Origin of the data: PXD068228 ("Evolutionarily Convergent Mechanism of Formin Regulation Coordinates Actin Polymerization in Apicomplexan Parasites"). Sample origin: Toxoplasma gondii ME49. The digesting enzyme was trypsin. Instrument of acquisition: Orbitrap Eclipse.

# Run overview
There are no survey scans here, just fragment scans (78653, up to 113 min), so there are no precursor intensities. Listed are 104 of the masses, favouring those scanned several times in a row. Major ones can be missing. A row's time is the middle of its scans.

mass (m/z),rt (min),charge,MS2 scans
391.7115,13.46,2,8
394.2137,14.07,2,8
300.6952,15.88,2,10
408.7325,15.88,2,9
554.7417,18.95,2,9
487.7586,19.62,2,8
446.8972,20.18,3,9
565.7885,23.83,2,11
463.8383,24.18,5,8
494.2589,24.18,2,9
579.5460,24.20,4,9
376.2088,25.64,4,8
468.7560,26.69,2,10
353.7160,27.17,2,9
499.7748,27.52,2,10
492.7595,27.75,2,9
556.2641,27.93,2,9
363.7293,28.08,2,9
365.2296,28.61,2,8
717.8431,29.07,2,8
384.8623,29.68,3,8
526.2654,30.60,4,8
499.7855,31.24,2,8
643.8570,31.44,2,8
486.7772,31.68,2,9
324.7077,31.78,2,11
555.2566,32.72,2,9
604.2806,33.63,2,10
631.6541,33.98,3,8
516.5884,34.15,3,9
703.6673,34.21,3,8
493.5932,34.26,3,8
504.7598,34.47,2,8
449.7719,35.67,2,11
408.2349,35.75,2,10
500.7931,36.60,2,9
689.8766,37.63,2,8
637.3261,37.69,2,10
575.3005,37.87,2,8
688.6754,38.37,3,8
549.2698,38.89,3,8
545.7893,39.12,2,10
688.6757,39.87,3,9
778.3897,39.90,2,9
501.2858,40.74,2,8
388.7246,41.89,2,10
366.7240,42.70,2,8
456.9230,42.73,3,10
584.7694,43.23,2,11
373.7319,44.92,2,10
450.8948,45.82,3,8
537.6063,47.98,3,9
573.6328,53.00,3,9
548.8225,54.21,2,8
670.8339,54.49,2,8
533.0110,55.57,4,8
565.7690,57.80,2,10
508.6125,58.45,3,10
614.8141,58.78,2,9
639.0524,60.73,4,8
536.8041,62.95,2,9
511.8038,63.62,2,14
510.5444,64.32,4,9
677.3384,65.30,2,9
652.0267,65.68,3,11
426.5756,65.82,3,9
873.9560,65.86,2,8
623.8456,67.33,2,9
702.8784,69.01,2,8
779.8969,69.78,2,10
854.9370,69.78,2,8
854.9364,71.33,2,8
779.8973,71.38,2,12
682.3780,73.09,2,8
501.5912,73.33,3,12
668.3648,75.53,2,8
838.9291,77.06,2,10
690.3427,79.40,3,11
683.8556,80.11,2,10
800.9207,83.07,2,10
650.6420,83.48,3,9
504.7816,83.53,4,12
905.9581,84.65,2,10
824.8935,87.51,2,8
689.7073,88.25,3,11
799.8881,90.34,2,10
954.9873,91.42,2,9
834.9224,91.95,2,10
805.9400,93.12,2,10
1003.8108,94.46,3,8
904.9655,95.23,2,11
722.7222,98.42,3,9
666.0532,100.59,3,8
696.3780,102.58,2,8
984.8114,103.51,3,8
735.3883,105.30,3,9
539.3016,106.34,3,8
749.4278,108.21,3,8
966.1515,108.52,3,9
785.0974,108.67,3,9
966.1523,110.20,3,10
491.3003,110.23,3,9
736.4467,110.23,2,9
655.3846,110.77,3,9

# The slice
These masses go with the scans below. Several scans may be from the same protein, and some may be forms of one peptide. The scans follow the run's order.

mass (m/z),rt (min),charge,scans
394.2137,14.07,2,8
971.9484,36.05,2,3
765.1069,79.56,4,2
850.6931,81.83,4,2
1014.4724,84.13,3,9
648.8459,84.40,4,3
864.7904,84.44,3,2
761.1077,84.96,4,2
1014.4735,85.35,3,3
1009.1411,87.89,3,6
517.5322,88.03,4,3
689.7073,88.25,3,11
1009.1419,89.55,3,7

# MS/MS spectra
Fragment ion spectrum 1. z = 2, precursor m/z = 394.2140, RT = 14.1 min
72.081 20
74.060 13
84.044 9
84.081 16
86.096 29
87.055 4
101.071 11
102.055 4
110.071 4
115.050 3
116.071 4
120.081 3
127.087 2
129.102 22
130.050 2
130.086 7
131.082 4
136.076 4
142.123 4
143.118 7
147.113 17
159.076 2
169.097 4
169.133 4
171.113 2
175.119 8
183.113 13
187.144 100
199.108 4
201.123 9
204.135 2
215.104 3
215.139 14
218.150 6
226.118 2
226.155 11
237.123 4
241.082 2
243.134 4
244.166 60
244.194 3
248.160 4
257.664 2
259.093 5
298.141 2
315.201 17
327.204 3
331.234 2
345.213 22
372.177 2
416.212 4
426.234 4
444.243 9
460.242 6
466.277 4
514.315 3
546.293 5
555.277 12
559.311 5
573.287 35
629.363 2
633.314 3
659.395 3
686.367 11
Candidates: {"TLEEAPK": "99%"}
Matched peaks: 74.060 -> a1, 84.044 -> E-H2O immonium, 84.081 -> K-NH3 immonium, 86.096 -> L/I immonium, 102.055 -> E immonium, 129.102 -> y1-H2O, 130.086 -> y1-NH3, 147.113 -> y1, 169.097 -> internal AP, 187.144 -> a2, 215.139 -> b2, 226.155 -> y2-H2O, 241.082 -> internal EE-H2O, 243.134 -> internal LE, 244.166 -> y2, 259.093 -> internal EE, 298.141 -> internal EAP, 315.201 -> y3, 372.177 -> internal LEE, 426.234 -> y4-H2O, 444.243 -> y4, 555.277 -> y5-H2O, 573.287 -> y5, 686.367 -> y6

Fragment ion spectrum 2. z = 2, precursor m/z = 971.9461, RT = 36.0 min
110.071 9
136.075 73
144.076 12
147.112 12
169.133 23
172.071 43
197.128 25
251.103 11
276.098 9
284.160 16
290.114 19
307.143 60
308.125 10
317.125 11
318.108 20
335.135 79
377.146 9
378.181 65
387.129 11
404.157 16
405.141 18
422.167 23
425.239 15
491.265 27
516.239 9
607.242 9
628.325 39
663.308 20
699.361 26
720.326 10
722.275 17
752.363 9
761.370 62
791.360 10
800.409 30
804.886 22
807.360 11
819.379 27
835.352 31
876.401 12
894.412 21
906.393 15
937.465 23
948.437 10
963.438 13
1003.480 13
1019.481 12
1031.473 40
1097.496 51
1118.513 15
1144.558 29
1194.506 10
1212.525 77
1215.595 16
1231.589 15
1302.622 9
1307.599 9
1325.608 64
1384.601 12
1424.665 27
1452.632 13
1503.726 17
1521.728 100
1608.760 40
Candidates: {"NGYSPVIDC(+57.02)HTAHIAC(+57.02)K": "99%"}
Matched peaks: 110.071 -> H immonium, 136.075 -> Y immonium, 144.076 -> a2, 147.112 -> y1, 169.133 -> internal PV-CO, 172.071 -> b2, 197.128 -> internal PV, 251.103 -> internal YS, 284.160 -> internal SPV, 290.114 -> y2-NH3, 307.143 -> y2, 308.125 -> internal GYS, 317.125 -> b3-H2O, 318.108 -> b3-NH3, 335.135 -> b3, 378.181 -> y3, 404.157 -> b4-H2O, 405.141 -> b4-NH3, 422.167 -> b4, 425.239 -> internal PVID, 491.265 -> y4, 628.325 -> y5, 663.308 -> y11++, 699.361 -> y6, 752.363 -> y13-H2O++, 761.370 -> y13++, 800.409 -> y7, 804.886 -> y14++, 937.465 -> y8, 963.438 -> prec-NH3++, 1097.496 -> y9, 1194.506 -> y10-H2O, 1212.525 -> y10, 1307.599 -> y11-H2O, 1325.608 -> y11, 1424.665 -> y12, 1452.632 -> b13, 1503.726 -> y13-H2O, 1521.728 -> y13, 1608.760 -> y14

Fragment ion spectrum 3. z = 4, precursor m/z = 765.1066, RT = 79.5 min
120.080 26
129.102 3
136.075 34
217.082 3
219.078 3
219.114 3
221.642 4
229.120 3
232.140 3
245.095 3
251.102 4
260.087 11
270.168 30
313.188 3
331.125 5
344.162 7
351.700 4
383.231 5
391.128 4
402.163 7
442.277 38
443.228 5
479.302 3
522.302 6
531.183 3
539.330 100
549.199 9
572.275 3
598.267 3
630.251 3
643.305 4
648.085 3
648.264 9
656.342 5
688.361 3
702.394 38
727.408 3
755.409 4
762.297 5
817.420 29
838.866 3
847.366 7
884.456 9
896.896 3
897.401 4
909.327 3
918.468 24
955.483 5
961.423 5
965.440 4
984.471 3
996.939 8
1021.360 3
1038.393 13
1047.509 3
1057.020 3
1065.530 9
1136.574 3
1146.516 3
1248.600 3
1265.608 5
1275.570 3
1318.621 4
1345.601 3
Candidates: {"SGDAAM(+31.99)VNMEPSKPM(+15.99)VVEAFTDYPPLGR": "50%", "SGDAAMVNM(+31.99)EPSKPM(+15.99)VVEAFTDYPPLGR": "35%"}
These differ only in where the modification sits.
Matched peaks for the leading candidate: 120.080 -> F immonium, 136.075 -> Y immonium, 217.082 -> internal TD, 219.114 -> internal AF, 221.642 -> y4++, 229.120 -> internal VE, 232.140 -> y2, 245.095 -> internal PM(+15.99), 260.087 -> b3, 270.168 -> y5++, 313.188 -> internal PSK, 331.125 -> b4, 344.162 -> internal PM(+15.99)V, 351.700 -> y6++, 402.163 -> b5, 442.277 -> y4, 522.302 -> y5-NH3, 539.330 -> y5, 572.275 -> internal PM(+15.99)VVE, 656.342 -> internal PSKPM(+15.99)V, 702.394 -> y6, 817.420 -> y7, 847.366 -> b16++, 896.896 -> b17++, 897.401 -> b17++ 13C, 918.468 -> y8, 961.423 -> b18++, 996.939 -> b19++, 1021.360 -> b10-NH3, 1038.393 -> b10, 1065.530 -> y9, 1136.574 -> y10, 1248.600 -> y11-NH3, 1265.608 -> y11

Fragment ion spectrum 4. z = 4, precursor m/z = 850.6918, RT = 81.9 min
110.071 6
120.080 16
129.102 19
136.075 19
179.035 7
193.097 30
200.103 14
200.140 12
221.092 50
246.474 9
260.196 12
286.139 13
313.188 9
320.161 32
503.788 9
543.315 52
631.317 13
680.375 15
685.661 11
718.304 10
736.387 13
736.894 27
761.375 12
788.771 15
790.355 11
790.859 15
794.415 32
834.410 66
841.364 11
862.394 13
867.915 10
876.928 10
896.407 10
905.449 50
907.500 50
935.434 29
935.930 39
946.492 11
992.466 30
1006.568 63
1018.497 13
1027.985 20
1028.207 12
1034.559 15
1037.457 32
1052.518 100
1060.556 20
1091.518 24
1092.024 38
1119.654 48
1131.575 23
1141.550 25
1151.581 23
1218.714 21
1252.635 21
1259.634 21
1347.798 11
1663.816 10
Candidates: {"GYVASDSKNDPAKGC(+57.02)ATFLAQVIVLNHPGEIK": "90%"}
Matched peaks: 110.071 -> H immonium, 120.080 -> F immonium, 129.102 -> y1-H2O, 136.075 -> Y immonium, 193.097 -> a2, 200.103 -> internal AQ, 200.140 -> internal AK, 221.092 -> b2, 260.196 -> y2, 313.188 -> internal LAQ, 320.161 -> b3, 503.788 -> y9++, 543.315 -> y5, 680.375 -> y6, 794.415 -> y7, 907.500 -> y8, 935.434 -> b18++, 935.930 -> b18++ 13C, 1006.568 -> y9, 1037.457 -> b10, 1060.556 -> y30+++, 1091.518 -> b21++, 1092.024 -> b21++ 13C, 1119.654 -> y10, 1218.714 -> y11

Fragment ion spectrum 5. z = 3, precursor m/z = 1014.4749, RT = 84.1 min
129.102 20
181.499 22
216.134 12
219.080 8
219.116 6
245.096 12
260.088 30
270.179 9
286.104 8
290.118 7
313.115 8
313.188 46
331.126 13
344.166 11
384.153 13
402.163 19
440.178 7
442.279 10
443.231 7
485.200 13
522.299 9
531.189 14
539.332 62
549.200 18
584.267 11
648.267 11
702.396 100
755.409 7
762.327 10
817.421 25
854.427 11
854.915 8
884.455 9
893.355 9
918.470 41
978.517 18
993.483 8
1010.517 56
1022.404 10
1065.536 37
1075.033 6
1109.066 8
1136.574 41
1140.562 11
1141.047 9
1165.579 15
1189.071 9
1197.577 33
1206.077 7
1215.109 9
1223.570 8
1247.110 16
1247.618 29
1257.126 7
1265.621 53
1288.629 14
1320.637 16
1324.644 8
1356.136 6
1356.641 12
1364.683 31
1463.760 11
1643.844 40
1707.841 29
Candidates: {"SGDAAM(+15.99)VNMEPSKPM(+15.99)VVEAFTDYPPLGR": "99%"}
Matched peaks: 216.134 -> internal SK, 219.080 -> internal AM(+15.99), 245.096 -> internal PM(+15.99), 260.088 -> b3, 290.118 -> internal AAM(+15.99), 313.115 -> b4-H2O, 313.188 -> internal PSK, 331.126 -> b4, 344.166 -> internal PM(+15.99)V, 384.153 -> b5-H2O, 402.163 -> b5, 442.279 -> y4, 443.231 -> internal PM(+15.99)VV, 485.200 -> b6-CH4SO, 522.299 -> y5-NH3, 531.189 -> b6-H2O, 539.332 -> y5, 549.200 -> b6, 584.267 -> b7-CH4SO, 648.267 -> b7, 702.396 -> y6, 817.421 -> y7, 854.427 -> y15++, 893.355 -> b9, 918.470 -> y8, 978.517 -> y18-CH4SO++, 1010.517 -> y18++, 1022.404 -> b10, 1065.536 -> y9, 1075.033 -> y19++, 1136.574 -> y10, 1140.562 -> y20++, 1165.579 -> y21-CH4SO++, 1189.071 -> y21-NH3++, 1197.577 -> y21++, 1215.109 -> y22-CH4SO++, 1247.110 -> y22++, 1247.618 -> y11-H2O, 1265.621 -> y11, 1288.629 -> y23-CH4SO++, 1320.637 -> y23++, 1356.136 -> y24++, 1356.641 -> y24++ 13C, 1364.683 -> y12, 1463.760 -> y13, 1643.844 -> y15-CH4SO, 1707.841 -> y15

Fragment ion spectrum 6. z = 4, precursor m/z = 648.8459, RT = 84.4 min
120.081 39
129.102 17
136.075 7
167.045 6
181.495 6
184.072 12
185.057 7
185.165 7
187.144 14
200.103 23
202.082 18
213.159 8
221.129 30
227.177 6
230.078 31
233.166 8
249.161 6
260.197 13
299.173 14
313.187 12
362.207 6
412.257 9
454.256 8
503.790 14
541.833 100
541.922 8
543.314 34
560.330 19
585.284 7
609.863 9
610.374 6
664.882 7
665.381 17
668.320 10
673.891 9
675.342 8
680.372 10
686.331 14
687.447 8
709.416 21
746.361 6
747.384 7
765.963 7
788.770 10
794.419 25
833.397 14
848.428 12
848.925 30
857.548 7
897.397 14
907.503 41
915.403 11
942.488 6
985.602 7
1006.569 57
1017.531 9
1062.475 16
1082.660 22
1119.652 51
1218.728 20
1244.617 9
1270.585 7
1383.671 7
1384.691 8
Against scan 4, the neutral mass is about 807.38 Da lighter. Shared peaks include that scan's y5, y6, y7, y8, y9, y9++, y10 and y11. Shifted by that mass: scan 4's b10 to 230.078 (b2 here).
Candidates: {"NDPAKGC(+57.02)ATFLAQVIVLNHPGEIK": "99%"}
Matched peaks: 120.081 -> F immonium, 129.102 -> y1-H2O, 185.165 -> internal VI-CO, 200.103 -> internal AQ, 202.082 -> a2, 213.159 -> internal VI, 230.078 -> b2, 260.197 -> y2, 299.173 -> internal AQV, 313.187 -> internal LAQ, 412.257 -> internal LAQV, 454.256 -> y8++, 503.790 -> y9++, 543.314 -> y5, 560.330 -> y10++, 585.284 -> internal PAKGC(+57.02)A, 609.863 -> y11++, 664.882 -> y12-H2O++, 665.381 -> y12-NH3++, 673.891 -> y12++, 680.372 -> y6, 709.416 -> y13++, 765.963 -> y14++, 794.419 -> y7, 897.397 -> b9-H2O, 907.503 -> y8, 915.403 -> b9, 1006.569 -> y9, 1062.475 -> b10, 1119.652 -> y10, 1218.728 -> y11
Probably mixed in: TLPGAGLLLVSAGK/2 at m/z 648.90, with 362.207 -> y4, 687.447 -> y7, 857.548 -> y9, 985.602 -> y11, 1082.660 -> y12

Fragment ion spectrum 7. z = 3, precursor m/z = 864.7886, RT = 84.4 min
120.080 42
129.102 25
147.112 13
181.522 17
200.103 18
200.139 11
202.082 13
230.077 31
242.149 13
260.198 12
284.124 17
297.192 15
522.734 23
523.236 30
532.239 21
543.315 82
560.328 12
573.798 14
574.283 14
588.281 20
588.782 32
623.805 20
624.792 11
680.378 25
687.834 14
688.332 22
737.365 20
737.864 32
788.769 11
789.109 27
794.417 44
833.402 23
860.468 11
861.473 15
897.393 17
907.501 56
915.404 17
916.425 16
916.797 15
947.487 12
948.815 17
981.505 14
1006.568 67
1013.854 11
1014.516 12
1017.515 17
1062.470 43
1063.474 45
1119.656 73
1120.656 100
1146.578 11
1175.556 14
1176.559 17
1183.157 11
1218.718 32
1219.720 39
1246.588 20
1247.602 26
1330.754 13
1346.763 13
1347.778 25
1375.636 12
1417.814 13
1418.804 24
Same neutral mass as scan 6, at another charge and at about the same time. The peaks in common include that scan's y5, y6, y7, y8, y9, y10, y10++ and y11.
Candidates: {"NDPAKGC(+57.02)ATFLAQVIVLNHPGEIK": "99%"}
Matched peaks: 120.080 -> F immonium, 129.102 -> y1-H2O, 147.112 -> y1, 200.103 -> internal AQ, 200.139 -> internal AK, 202.082 -> a2, 230.077 -> b2, 260.198 -> y2, 284.124 -> internal DPA, 297.192 -> internal PAK, 522.734 -> b10-H2O++, 543.315 -> y5, 560.328 -> y10++, 588.281 -> b11++, 623.805 -> b12++, 680.378 -> y6, 687.834 -> b13++, 688.332 -> b13++ 13C, 737.365 -> b14++, 737.864 -> b14++ 13C, 794.417 -> y7, 897.393 -> b9-H2O, 907.501 -> y8, 915.404 -> b9, 1006.568 -> y9, 1062.470 -> b10, 1063.474 -> b10 13C, 1119.656 -> y10, 1120.656 -> y10 13C, 1175.556 -> b11, 1176.559 -> b11 13C, 1218.718 -> y11, 1219.720 -> y11 13C, 1246.588 -> b12, 1247.602 -> b12 13C, 1346.763 -> y12, 1417.814 -> y13

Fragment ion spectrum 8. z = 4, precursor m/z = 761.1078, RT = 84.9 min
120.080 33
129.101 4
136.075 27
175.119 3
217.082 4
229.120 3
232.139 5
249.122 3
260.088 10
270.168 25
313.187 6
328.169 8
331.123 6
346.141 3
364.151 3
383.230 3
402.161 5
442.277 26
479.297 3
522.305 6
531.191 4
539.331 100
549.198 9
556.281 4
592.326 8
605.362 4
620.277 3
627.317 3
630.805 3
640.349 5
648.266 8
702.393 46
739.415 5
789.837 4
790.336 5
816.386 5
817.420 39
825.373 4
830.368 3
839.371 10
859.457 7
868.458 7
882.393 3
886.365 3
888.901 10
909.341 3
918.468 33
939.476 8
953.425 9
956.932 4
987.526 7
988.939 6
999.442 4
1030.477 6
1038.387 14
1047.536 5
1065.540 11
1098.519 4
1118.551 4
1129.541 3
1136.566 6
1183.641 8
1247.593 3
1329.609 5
The same neutral mass as scan 5, at another charge. A modification may sit on another residue here, which would move the fragments between the two sites. The peaks in common include scan 5's b7, y4, y5, y6, y7, y8, y9 and y10.
Candidates: {"SGDAAM(+15.99)VNM(+15.99)EPSKPMVVEAFTDYPPLGR": "98%"}
Matched peaks: 120.080 -> F immonium, 136.075 -> Y immonium, 175.119 -> y1, 217.082 -> internal TD, 229.120 -> internal VE, 232.139 -> y2, 249.122 -> internal FT, 260.088 -> b3, 270.168 -> y5++, 313.187 -> internal PSK, 328.169 -> internal PMV, 331.123 -> b4, 346.141 -> internal FTD-H2O, 364.151 -> internal FTD, 402.161 -> b5, 442.277 -> y4, 522.305 -> y5-NH3, 531.191 -> b6-H2O, 539.331 -> y5, 549.198 -> b6, 556.281 -> internal PMVVE, 627.317 -> internal PMVVEA, 640.349 -> internal PSKPMV, 648.266 -> b7, 702.393 -> y6, 789.837 -> b15++, 790.336 -> b15++ 13C, 817.420 -> y7, 830.368 -> b16-H2O++, 839.371 -> b16++, 888.901 -> b17++, 909.341 -> b9, 918.468 -> y8, 953.425 -> b18++, 988.939 -> b19++, 1038.387 -> b10, 1047.536 -> y9-H2O, 1065.540 -> y9, 1118.551 -> y10-H2O, 1136.566 -> y10, 1247.593 -> y11-H2O

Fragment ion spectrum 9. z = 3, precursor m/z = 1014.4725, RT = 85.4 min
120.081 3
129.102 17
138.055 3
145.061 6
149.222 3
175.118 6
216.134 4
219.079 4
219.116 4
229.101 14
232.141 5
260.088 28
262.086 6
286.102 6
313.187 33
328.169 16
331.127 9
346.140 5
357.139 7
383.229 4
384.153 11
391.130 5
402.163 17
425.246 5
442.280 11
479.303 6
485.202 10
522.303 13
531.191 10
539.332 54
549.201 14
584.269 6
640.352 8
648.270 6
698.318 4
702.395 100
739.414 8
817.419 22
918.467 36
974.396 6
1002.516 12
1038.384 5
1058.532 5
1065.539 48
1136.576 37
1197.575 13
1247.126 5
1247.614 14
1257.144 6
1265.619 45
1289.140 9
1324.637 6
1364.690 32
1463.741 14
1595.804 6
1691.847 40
The same neutral mass as scan 8, at another charge and at about the same time. The peaks in common include that scan's y2, y4, y5, y6, y7, y8, y9 and y10.
Candidates: {"SGDAAM(+15.99)VNM(+15.99)EPSKPMVVEAFTDYPPLGR": "99%"}
Matched peaks: 120.081 -> F immonium, 145.061 -> b2, 175.118 -> y1, 216.134 -> internal SK, 219.079 -> internal AM(+15.99), 229.101 -> internal PM, 232.141 -> y2, 260.088 -> b3, 262.086 -> internal NM(+15.99), 313.187 -> internal PSK, 328.169 -> internal PMV, 331.127 -> b4, 384.153 -> b5-H2O, 391.130 -> internal NM(+15.99)E, 402.163 -> b5, 425.246 -> y4-NH3, 442.280 -> y4, 485.202 -> b6-CH4SO, 522.303 -> y5-NH3, 531.191 -> b6-H2O, 539.332 -> y5, 549.201 -> b6, 584.269 -> b7-CH4SO, 640.352 -> internal PSKPMV, 648.270 -> b7, 702.395 -> y6, 817.419 -> y7, 918.467 -> y8, 974.396 -> b10-CH4SO, 1002.516 -> y18++, 1038.384 -> b10, 1058.532 -> y19-NH3++, 1065.539 -> y9, 1136.576 -> y10, 1197.575 -> y21++, 1247.126 -> y22++, 1247.614 -> y11-H2O, 1265.619 -> y11, 1364.690 -> y12, 1463.741 -> y13, 1691.847 -> y15

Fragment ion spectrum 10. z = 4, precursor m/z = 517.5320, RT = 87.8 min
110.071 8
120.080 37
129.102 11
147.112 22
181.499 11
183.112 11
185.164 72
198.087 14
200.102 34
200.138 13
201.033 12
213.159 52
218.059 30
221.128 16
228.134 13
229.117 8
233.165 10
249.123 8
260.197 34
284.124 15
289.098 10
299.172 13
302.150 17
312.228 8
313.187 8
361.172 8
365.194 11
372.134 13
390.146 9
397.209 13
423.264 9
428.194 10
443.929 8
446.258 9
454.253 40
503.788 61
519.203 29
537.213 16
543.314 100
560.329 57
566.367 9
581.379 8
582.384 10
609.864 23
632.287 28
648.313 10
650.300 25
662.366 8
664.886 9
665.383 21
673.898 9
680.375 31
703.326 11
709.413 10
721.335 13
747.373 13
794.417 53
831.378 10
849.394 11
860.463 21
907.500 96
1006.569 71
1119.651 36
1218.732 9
Compared with scan 7, the neutral mass is about 525.25 Da lighter. Shared peaks include scan 7's y5, y6, y7, y8, y9, y10, y10++ and y11. Moved by the same mass: scan 7's b10 to 537.213 (b5 here), b11 to 650.300 (b6 here), b12 to 721.335 (b7 here).
Candidates: {"GC(+57.02)ATFLAQVIVLNHPGEIK": "99%"}
Matched peaks: 110.071 -> H immonium, 120.080 -> F immonium, 129.102 -> y1-H2O, 147.112 -> y1, 185.164 -> internal VI-CO, 200.102 -> internal AQ, 200.138 -> internal QV-CO, 213.159 -> internal VI, 218.059 -> b2, 221.128 -> internal TF-CO, 228.134 -> internal QV, 249.123 -> internal TF, 260.197 -> y2, 284.124 -> internal PGE, 289.098 -> b3, 299.172 -> internal AQV, 312.228 -> internal VIV, 313.187 -> internal LAQ, 365.194 -> internal LNH, 372.134 -> b4-H2O, 390.146 -> b4, 397.209 -> internal PGEI, 446.258 -> y4, 454.253 -> y8++, 503.788 -> y9++, 519.203 -> b5-H2O, 537.213 -> b5, 543.314 -> y5, 560.329 -> y10++, 609.864 -> y11++, 632.287 -> b6-H2O, 650.300 -> b6, 662.366 -> y6-H2O, 664.886 -> y12-H2O++, 665.383 -> y12-NH3++, 673.898 -> y12++, 680.375 -> y6, 703.326 -> b7-H2O, 709.413 -> y13++, 721.335 -> b7, 794.417 -> y7, 831.378 -> b8-H2O, 849.394 -> b8, 907.500 -> y8, 1006.569 -> y9, 1119.651 -> y10, 1218.732 -> y11

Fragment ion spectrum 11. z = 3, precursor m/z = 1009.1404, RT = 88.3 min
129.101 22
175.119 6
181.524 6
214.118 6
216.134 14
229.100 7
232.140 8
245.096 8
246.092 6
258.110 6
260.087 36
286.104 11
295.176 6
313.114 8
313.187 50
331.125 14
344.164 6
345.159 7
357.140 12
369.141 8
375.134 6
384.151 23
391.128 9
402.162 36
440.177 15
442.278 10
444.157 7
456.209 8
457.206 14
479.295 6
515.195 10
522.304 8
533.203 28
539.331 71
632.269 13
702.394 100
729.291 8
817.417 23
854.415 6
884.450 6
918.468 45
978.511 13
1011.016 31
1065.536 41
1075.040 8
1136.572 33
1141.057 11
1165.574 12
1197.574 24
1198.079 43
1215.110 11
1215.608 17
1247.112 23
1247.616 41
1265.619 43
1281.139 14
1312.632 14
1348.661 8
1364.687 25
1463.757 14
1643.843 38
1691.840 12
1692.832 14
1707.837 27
Against scan 9, the neutral mass is about 16.00 Da lighter. The peaks in common include that scan's y8, y9, y10, y11, y12, y13, y21++ and y22++. Moved by the same mass: that scan's b6 to 533.203, b7 to 632.269.
Candidates: {"SGDAAMVNMEPSKPM(+15.99)VVEAFTDYPPLGR": "90%", "SGDAAMVNM(+15.99)EPSKPMVVEAFTDYPPLGR": "5%"}
These differ only in where the modification sits.
Matched peaks for the leading candidate: 175.119 -> y1, 214.118 -> internal VN, 216.134 -> internal SK, 232.140 -> y2, 245.096 -> internal PM(+15.99), 246.092 -> internal NM, 258.110 -> internal DAA, 260.087 -> b3, 295.176 -> internal PSK-H2O, 313.114 -> b4-H2O, 313.187 -> internal PSK, 331.125 -> b4, 344.164 -> internal PM(+15.99)V, 345.159 -> internal MVN, 375.134 -> internal NME, 384.151 -> b5-H2O, 402.162 -> b5, 442.278 -> y4, 515.195 -> b6-H2O, 522.304 -> y5-NH3, 533.203 -> b6, 539.331 -> y5, 632.269 -> b7, 702.394 -> y6, 729.291 -> b8-NH3, 817.417 -> y7, 854.415 -> y15++, 918.468 -> y8, 1065.536 -> y9, 1075.040 -> y19++, 1136.572 -> y10, 1165.574 -> y21-CH4SO++, 1197.574 -> y21++, 1198.079 -> y21++ 13C, 1215.110 -> y22-CH4SO++, 1215.608 -> y22-CH4SO++ 13C, 1247.112 -> y22++, 1247.616 -> y11-H2O, 1265.619 -> y11, 1312.632 -> y23++, 1364.687 -> y12, 1463.757 -> y13, 1643.843 -> y15-CH4SO, 1707.837 -> y15

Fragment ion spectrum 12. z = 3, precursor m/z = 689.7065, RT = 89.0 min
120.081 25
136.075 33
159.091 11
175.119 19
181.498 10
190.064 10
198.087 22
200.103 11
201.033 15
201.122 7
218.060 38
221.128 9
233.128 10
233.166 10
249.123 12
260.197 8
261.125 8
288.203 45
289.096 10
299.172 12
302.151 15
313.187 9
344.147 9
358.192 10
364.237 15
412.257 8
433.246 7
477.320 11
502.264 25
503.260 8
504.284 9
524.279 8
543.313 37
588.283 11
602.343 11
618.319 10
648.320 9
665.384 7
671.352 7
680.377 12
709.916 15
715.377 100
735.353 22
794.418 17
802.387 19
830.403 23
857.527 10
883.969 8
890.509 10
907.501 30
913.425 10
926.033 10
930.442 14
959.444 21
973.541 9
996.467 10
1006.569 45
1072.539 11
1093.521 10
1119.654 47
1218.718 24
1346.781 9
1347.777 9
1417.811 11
Same neutral mass as scan 10, at another charge. Shared peaks include scan 10's y2, y5, y6, y7, y8, y9, y10 and y11.
Candidates: {"GC(+57.02)ATFLAQVIVLNHPGEIK": "99%"}
Matched peaks: 120.081 -> F immonium, 190.064 -> a2, 218.060 -> b2, 260.197 -> y2, 289.096 -> b3, 299.172 -> internal AQV, 313.187 -> internal LAQ, 412.257 -> internal LAQV, 433.246 -> internal ATFL, 543.313 -> y5, 665.384 -> y12-NH3++, 680.377 -> y6, 794.418 -> y7, 907.501 -> y8, 1006.569 -> y9, 1119.654 -> y10, 1218.718 -> y11, 1346.781 -> y12, 1347.777 -> y12 13C, 1417.811 -> y13
Probably mixed in: AAGGALM(+15.99)FPYLEDPNTDIR/3 at m/z 689.67, with 175.119 -> y1, 200.103 -> b3, 288.203 -> y2, 588.283 -> b7, 618.319 -> y5, 715.377 -> y6, 735.353 -> b8, 830.403 -> y7, 959.444 -> y8

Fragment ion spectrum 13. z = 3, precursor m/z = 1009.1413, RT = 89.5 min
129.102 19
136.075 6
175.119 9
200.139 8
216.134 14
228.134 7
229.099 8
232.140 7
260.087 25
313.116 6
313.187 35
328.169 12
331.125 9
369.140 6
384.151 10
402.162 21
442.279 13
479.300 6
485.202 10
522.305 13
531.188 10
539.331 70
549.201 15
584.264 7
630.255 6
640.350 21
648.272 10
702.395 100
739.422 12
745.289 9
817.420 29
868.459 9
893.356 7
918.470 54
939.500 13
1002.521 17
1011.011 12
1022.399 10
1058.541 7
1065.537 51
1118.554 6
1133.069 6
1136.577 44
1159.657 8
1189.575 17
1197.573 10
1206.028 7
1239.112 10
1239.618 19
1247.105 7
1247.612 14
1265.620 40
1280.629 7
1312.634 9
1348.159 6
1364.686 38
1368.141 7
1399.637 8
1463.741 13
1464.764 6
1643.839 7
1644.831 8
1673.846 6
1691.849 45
The same precursor as scan 11. A modification may sit on another residue here, which would move the fragments between the two sites. Shared peaks include scan 11's y7, y8, y9, y10, y11, y12, y13 and y23++.
Candidates: {"SGDAAM(+15.99)VNMEPSKPMVVEAFTDYPPLGR": "99%"}
Matched peaks: 136.075 -> Y immonium, 175.119 -> y1, 216.134 -> internal SK, 229.099 -> internal PM, 232.140 -> y2, 260.087 -> b3, 313.116 -> b4-H2O, 313.187 -> internal PSK, 328.169 -> internal PMV, 331.125 -> b4, 384.151 -> b5-H2O, 402.162 -> b5, 442.279 -> y4, 485.202 -> b6-CH4SO, 522.305 -> y5-NH3, 531.188 -> b6-H2O, 539.331 -> y5, 549.201 -> b6, 584.264 -> b7-CH4SO, 630.255 -> b7-H2O, 640.350 -> internal PSKPMV, 648.272 -> b7, 702.395 -> y6, 745.289 -> b8-NH3, 817.420 -> y7, 893.356 -> b9, 918.470 -> y8, 1002.521 -> y18++, 1022.399 -> b10, 1058.541 -> y19-NH3++, 1065.537 -> y9, 1118.554 -> y10-H2O, 1136.577 -> y10, 1189.575 -> y21++, 1239.112 -> y22++, 1239.618 -> y22++ 13C, 1247.612 -> y11-H2O, 1265.620 -> y11, 1280.629 -> y23-CH4SO++, 1312.634 -> y23++, 1348.159 -> y24++, 1364.686 -> y12, 1463.741 -> y13, 1673.846 -> y15-H2O, 1691.849 -> y15

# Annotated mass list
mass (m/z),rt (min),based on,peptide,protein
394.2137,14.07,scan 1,TLEEAPK,Elongation factor 1-alpha (A0A125YKL3)
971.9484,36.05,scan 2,NGYSPVIDC(+57.02)HTAHIAC(+57.02)K,Elongation factor 1-alpha (A0A125YKL3)
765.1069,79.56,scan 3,SGDAAM(+31.99)VNMEPSKPM(+15.99)VVEAFTDYPPLGR (site uncertain),Elongation factor 1-alpha (A0A125YKL3)
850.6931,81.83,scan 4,GYVASDSKNDPAKGC(+57.02)ATFLAQVIVLNHPGEIK,Elongation factor 1-alpha (A0A125YKL3)
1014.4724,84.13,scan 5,SGDAAM(+15.99)VNMEPSKPM(+15.99)VVEAFTDYPPLGR,Elongation factor 1-alpha (A0A125YKL3)
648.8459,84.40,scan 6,NDPAKGC(+57.02)ATFLAQVIVLNHPGEIK,Elongation factor 1-alpha (A0A125YKL3)
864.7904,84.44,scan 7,NDPAKGC(+57.02)ATFLAQVIVLNHPGEIK,Elongation factor 1-alpha (A0A125YKL3)
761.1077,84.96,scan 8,SGDAAM(+15.99)VNM(+15.99)EPSKPMVVEAFTDYPPLGR,Elongation factor 1-alpha (A0A125YKL3)
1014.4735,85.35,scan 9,SGDAAM(+15.99)VNM(+15.99)EPSKPMVVEAFTDYPPLGR,Elongation factor 1-alpha (A0A125YKL3)
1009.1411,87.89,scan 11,SGDAAMVNMEPSKPM(+15.99)VVEAFTDYPPLGR (site uncertain),Elongation factor 1-alpha (A0A125YKL3)
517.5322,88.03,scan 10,GC(+57.02)ATFLAQVIVLNHPGEIK,Elongation factor 1-alpha (A0A125YKL3)
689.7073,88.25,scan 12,GC(+57.02)ATFLAQVIVLNHPGEIK,Elongation factor 1-alpha (A0A125YKL3)
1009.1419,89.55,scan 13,SGDAAM(+15.99)VNMEPSKPMVVEAFTDYPPLGR,Elongation factor 1-alpha (A0A125YKL3)

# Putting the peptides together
- Scans 1, 2, 3, 4, 5, 6, 7, 8, 9, 10, 11, 12 and 13: 6 peptides of Elongation factor 1-alpha (TGME49_286420, A0A125YKL3). These scans cover residues 309-357, 372-378 and 382-409 of its 448 residues.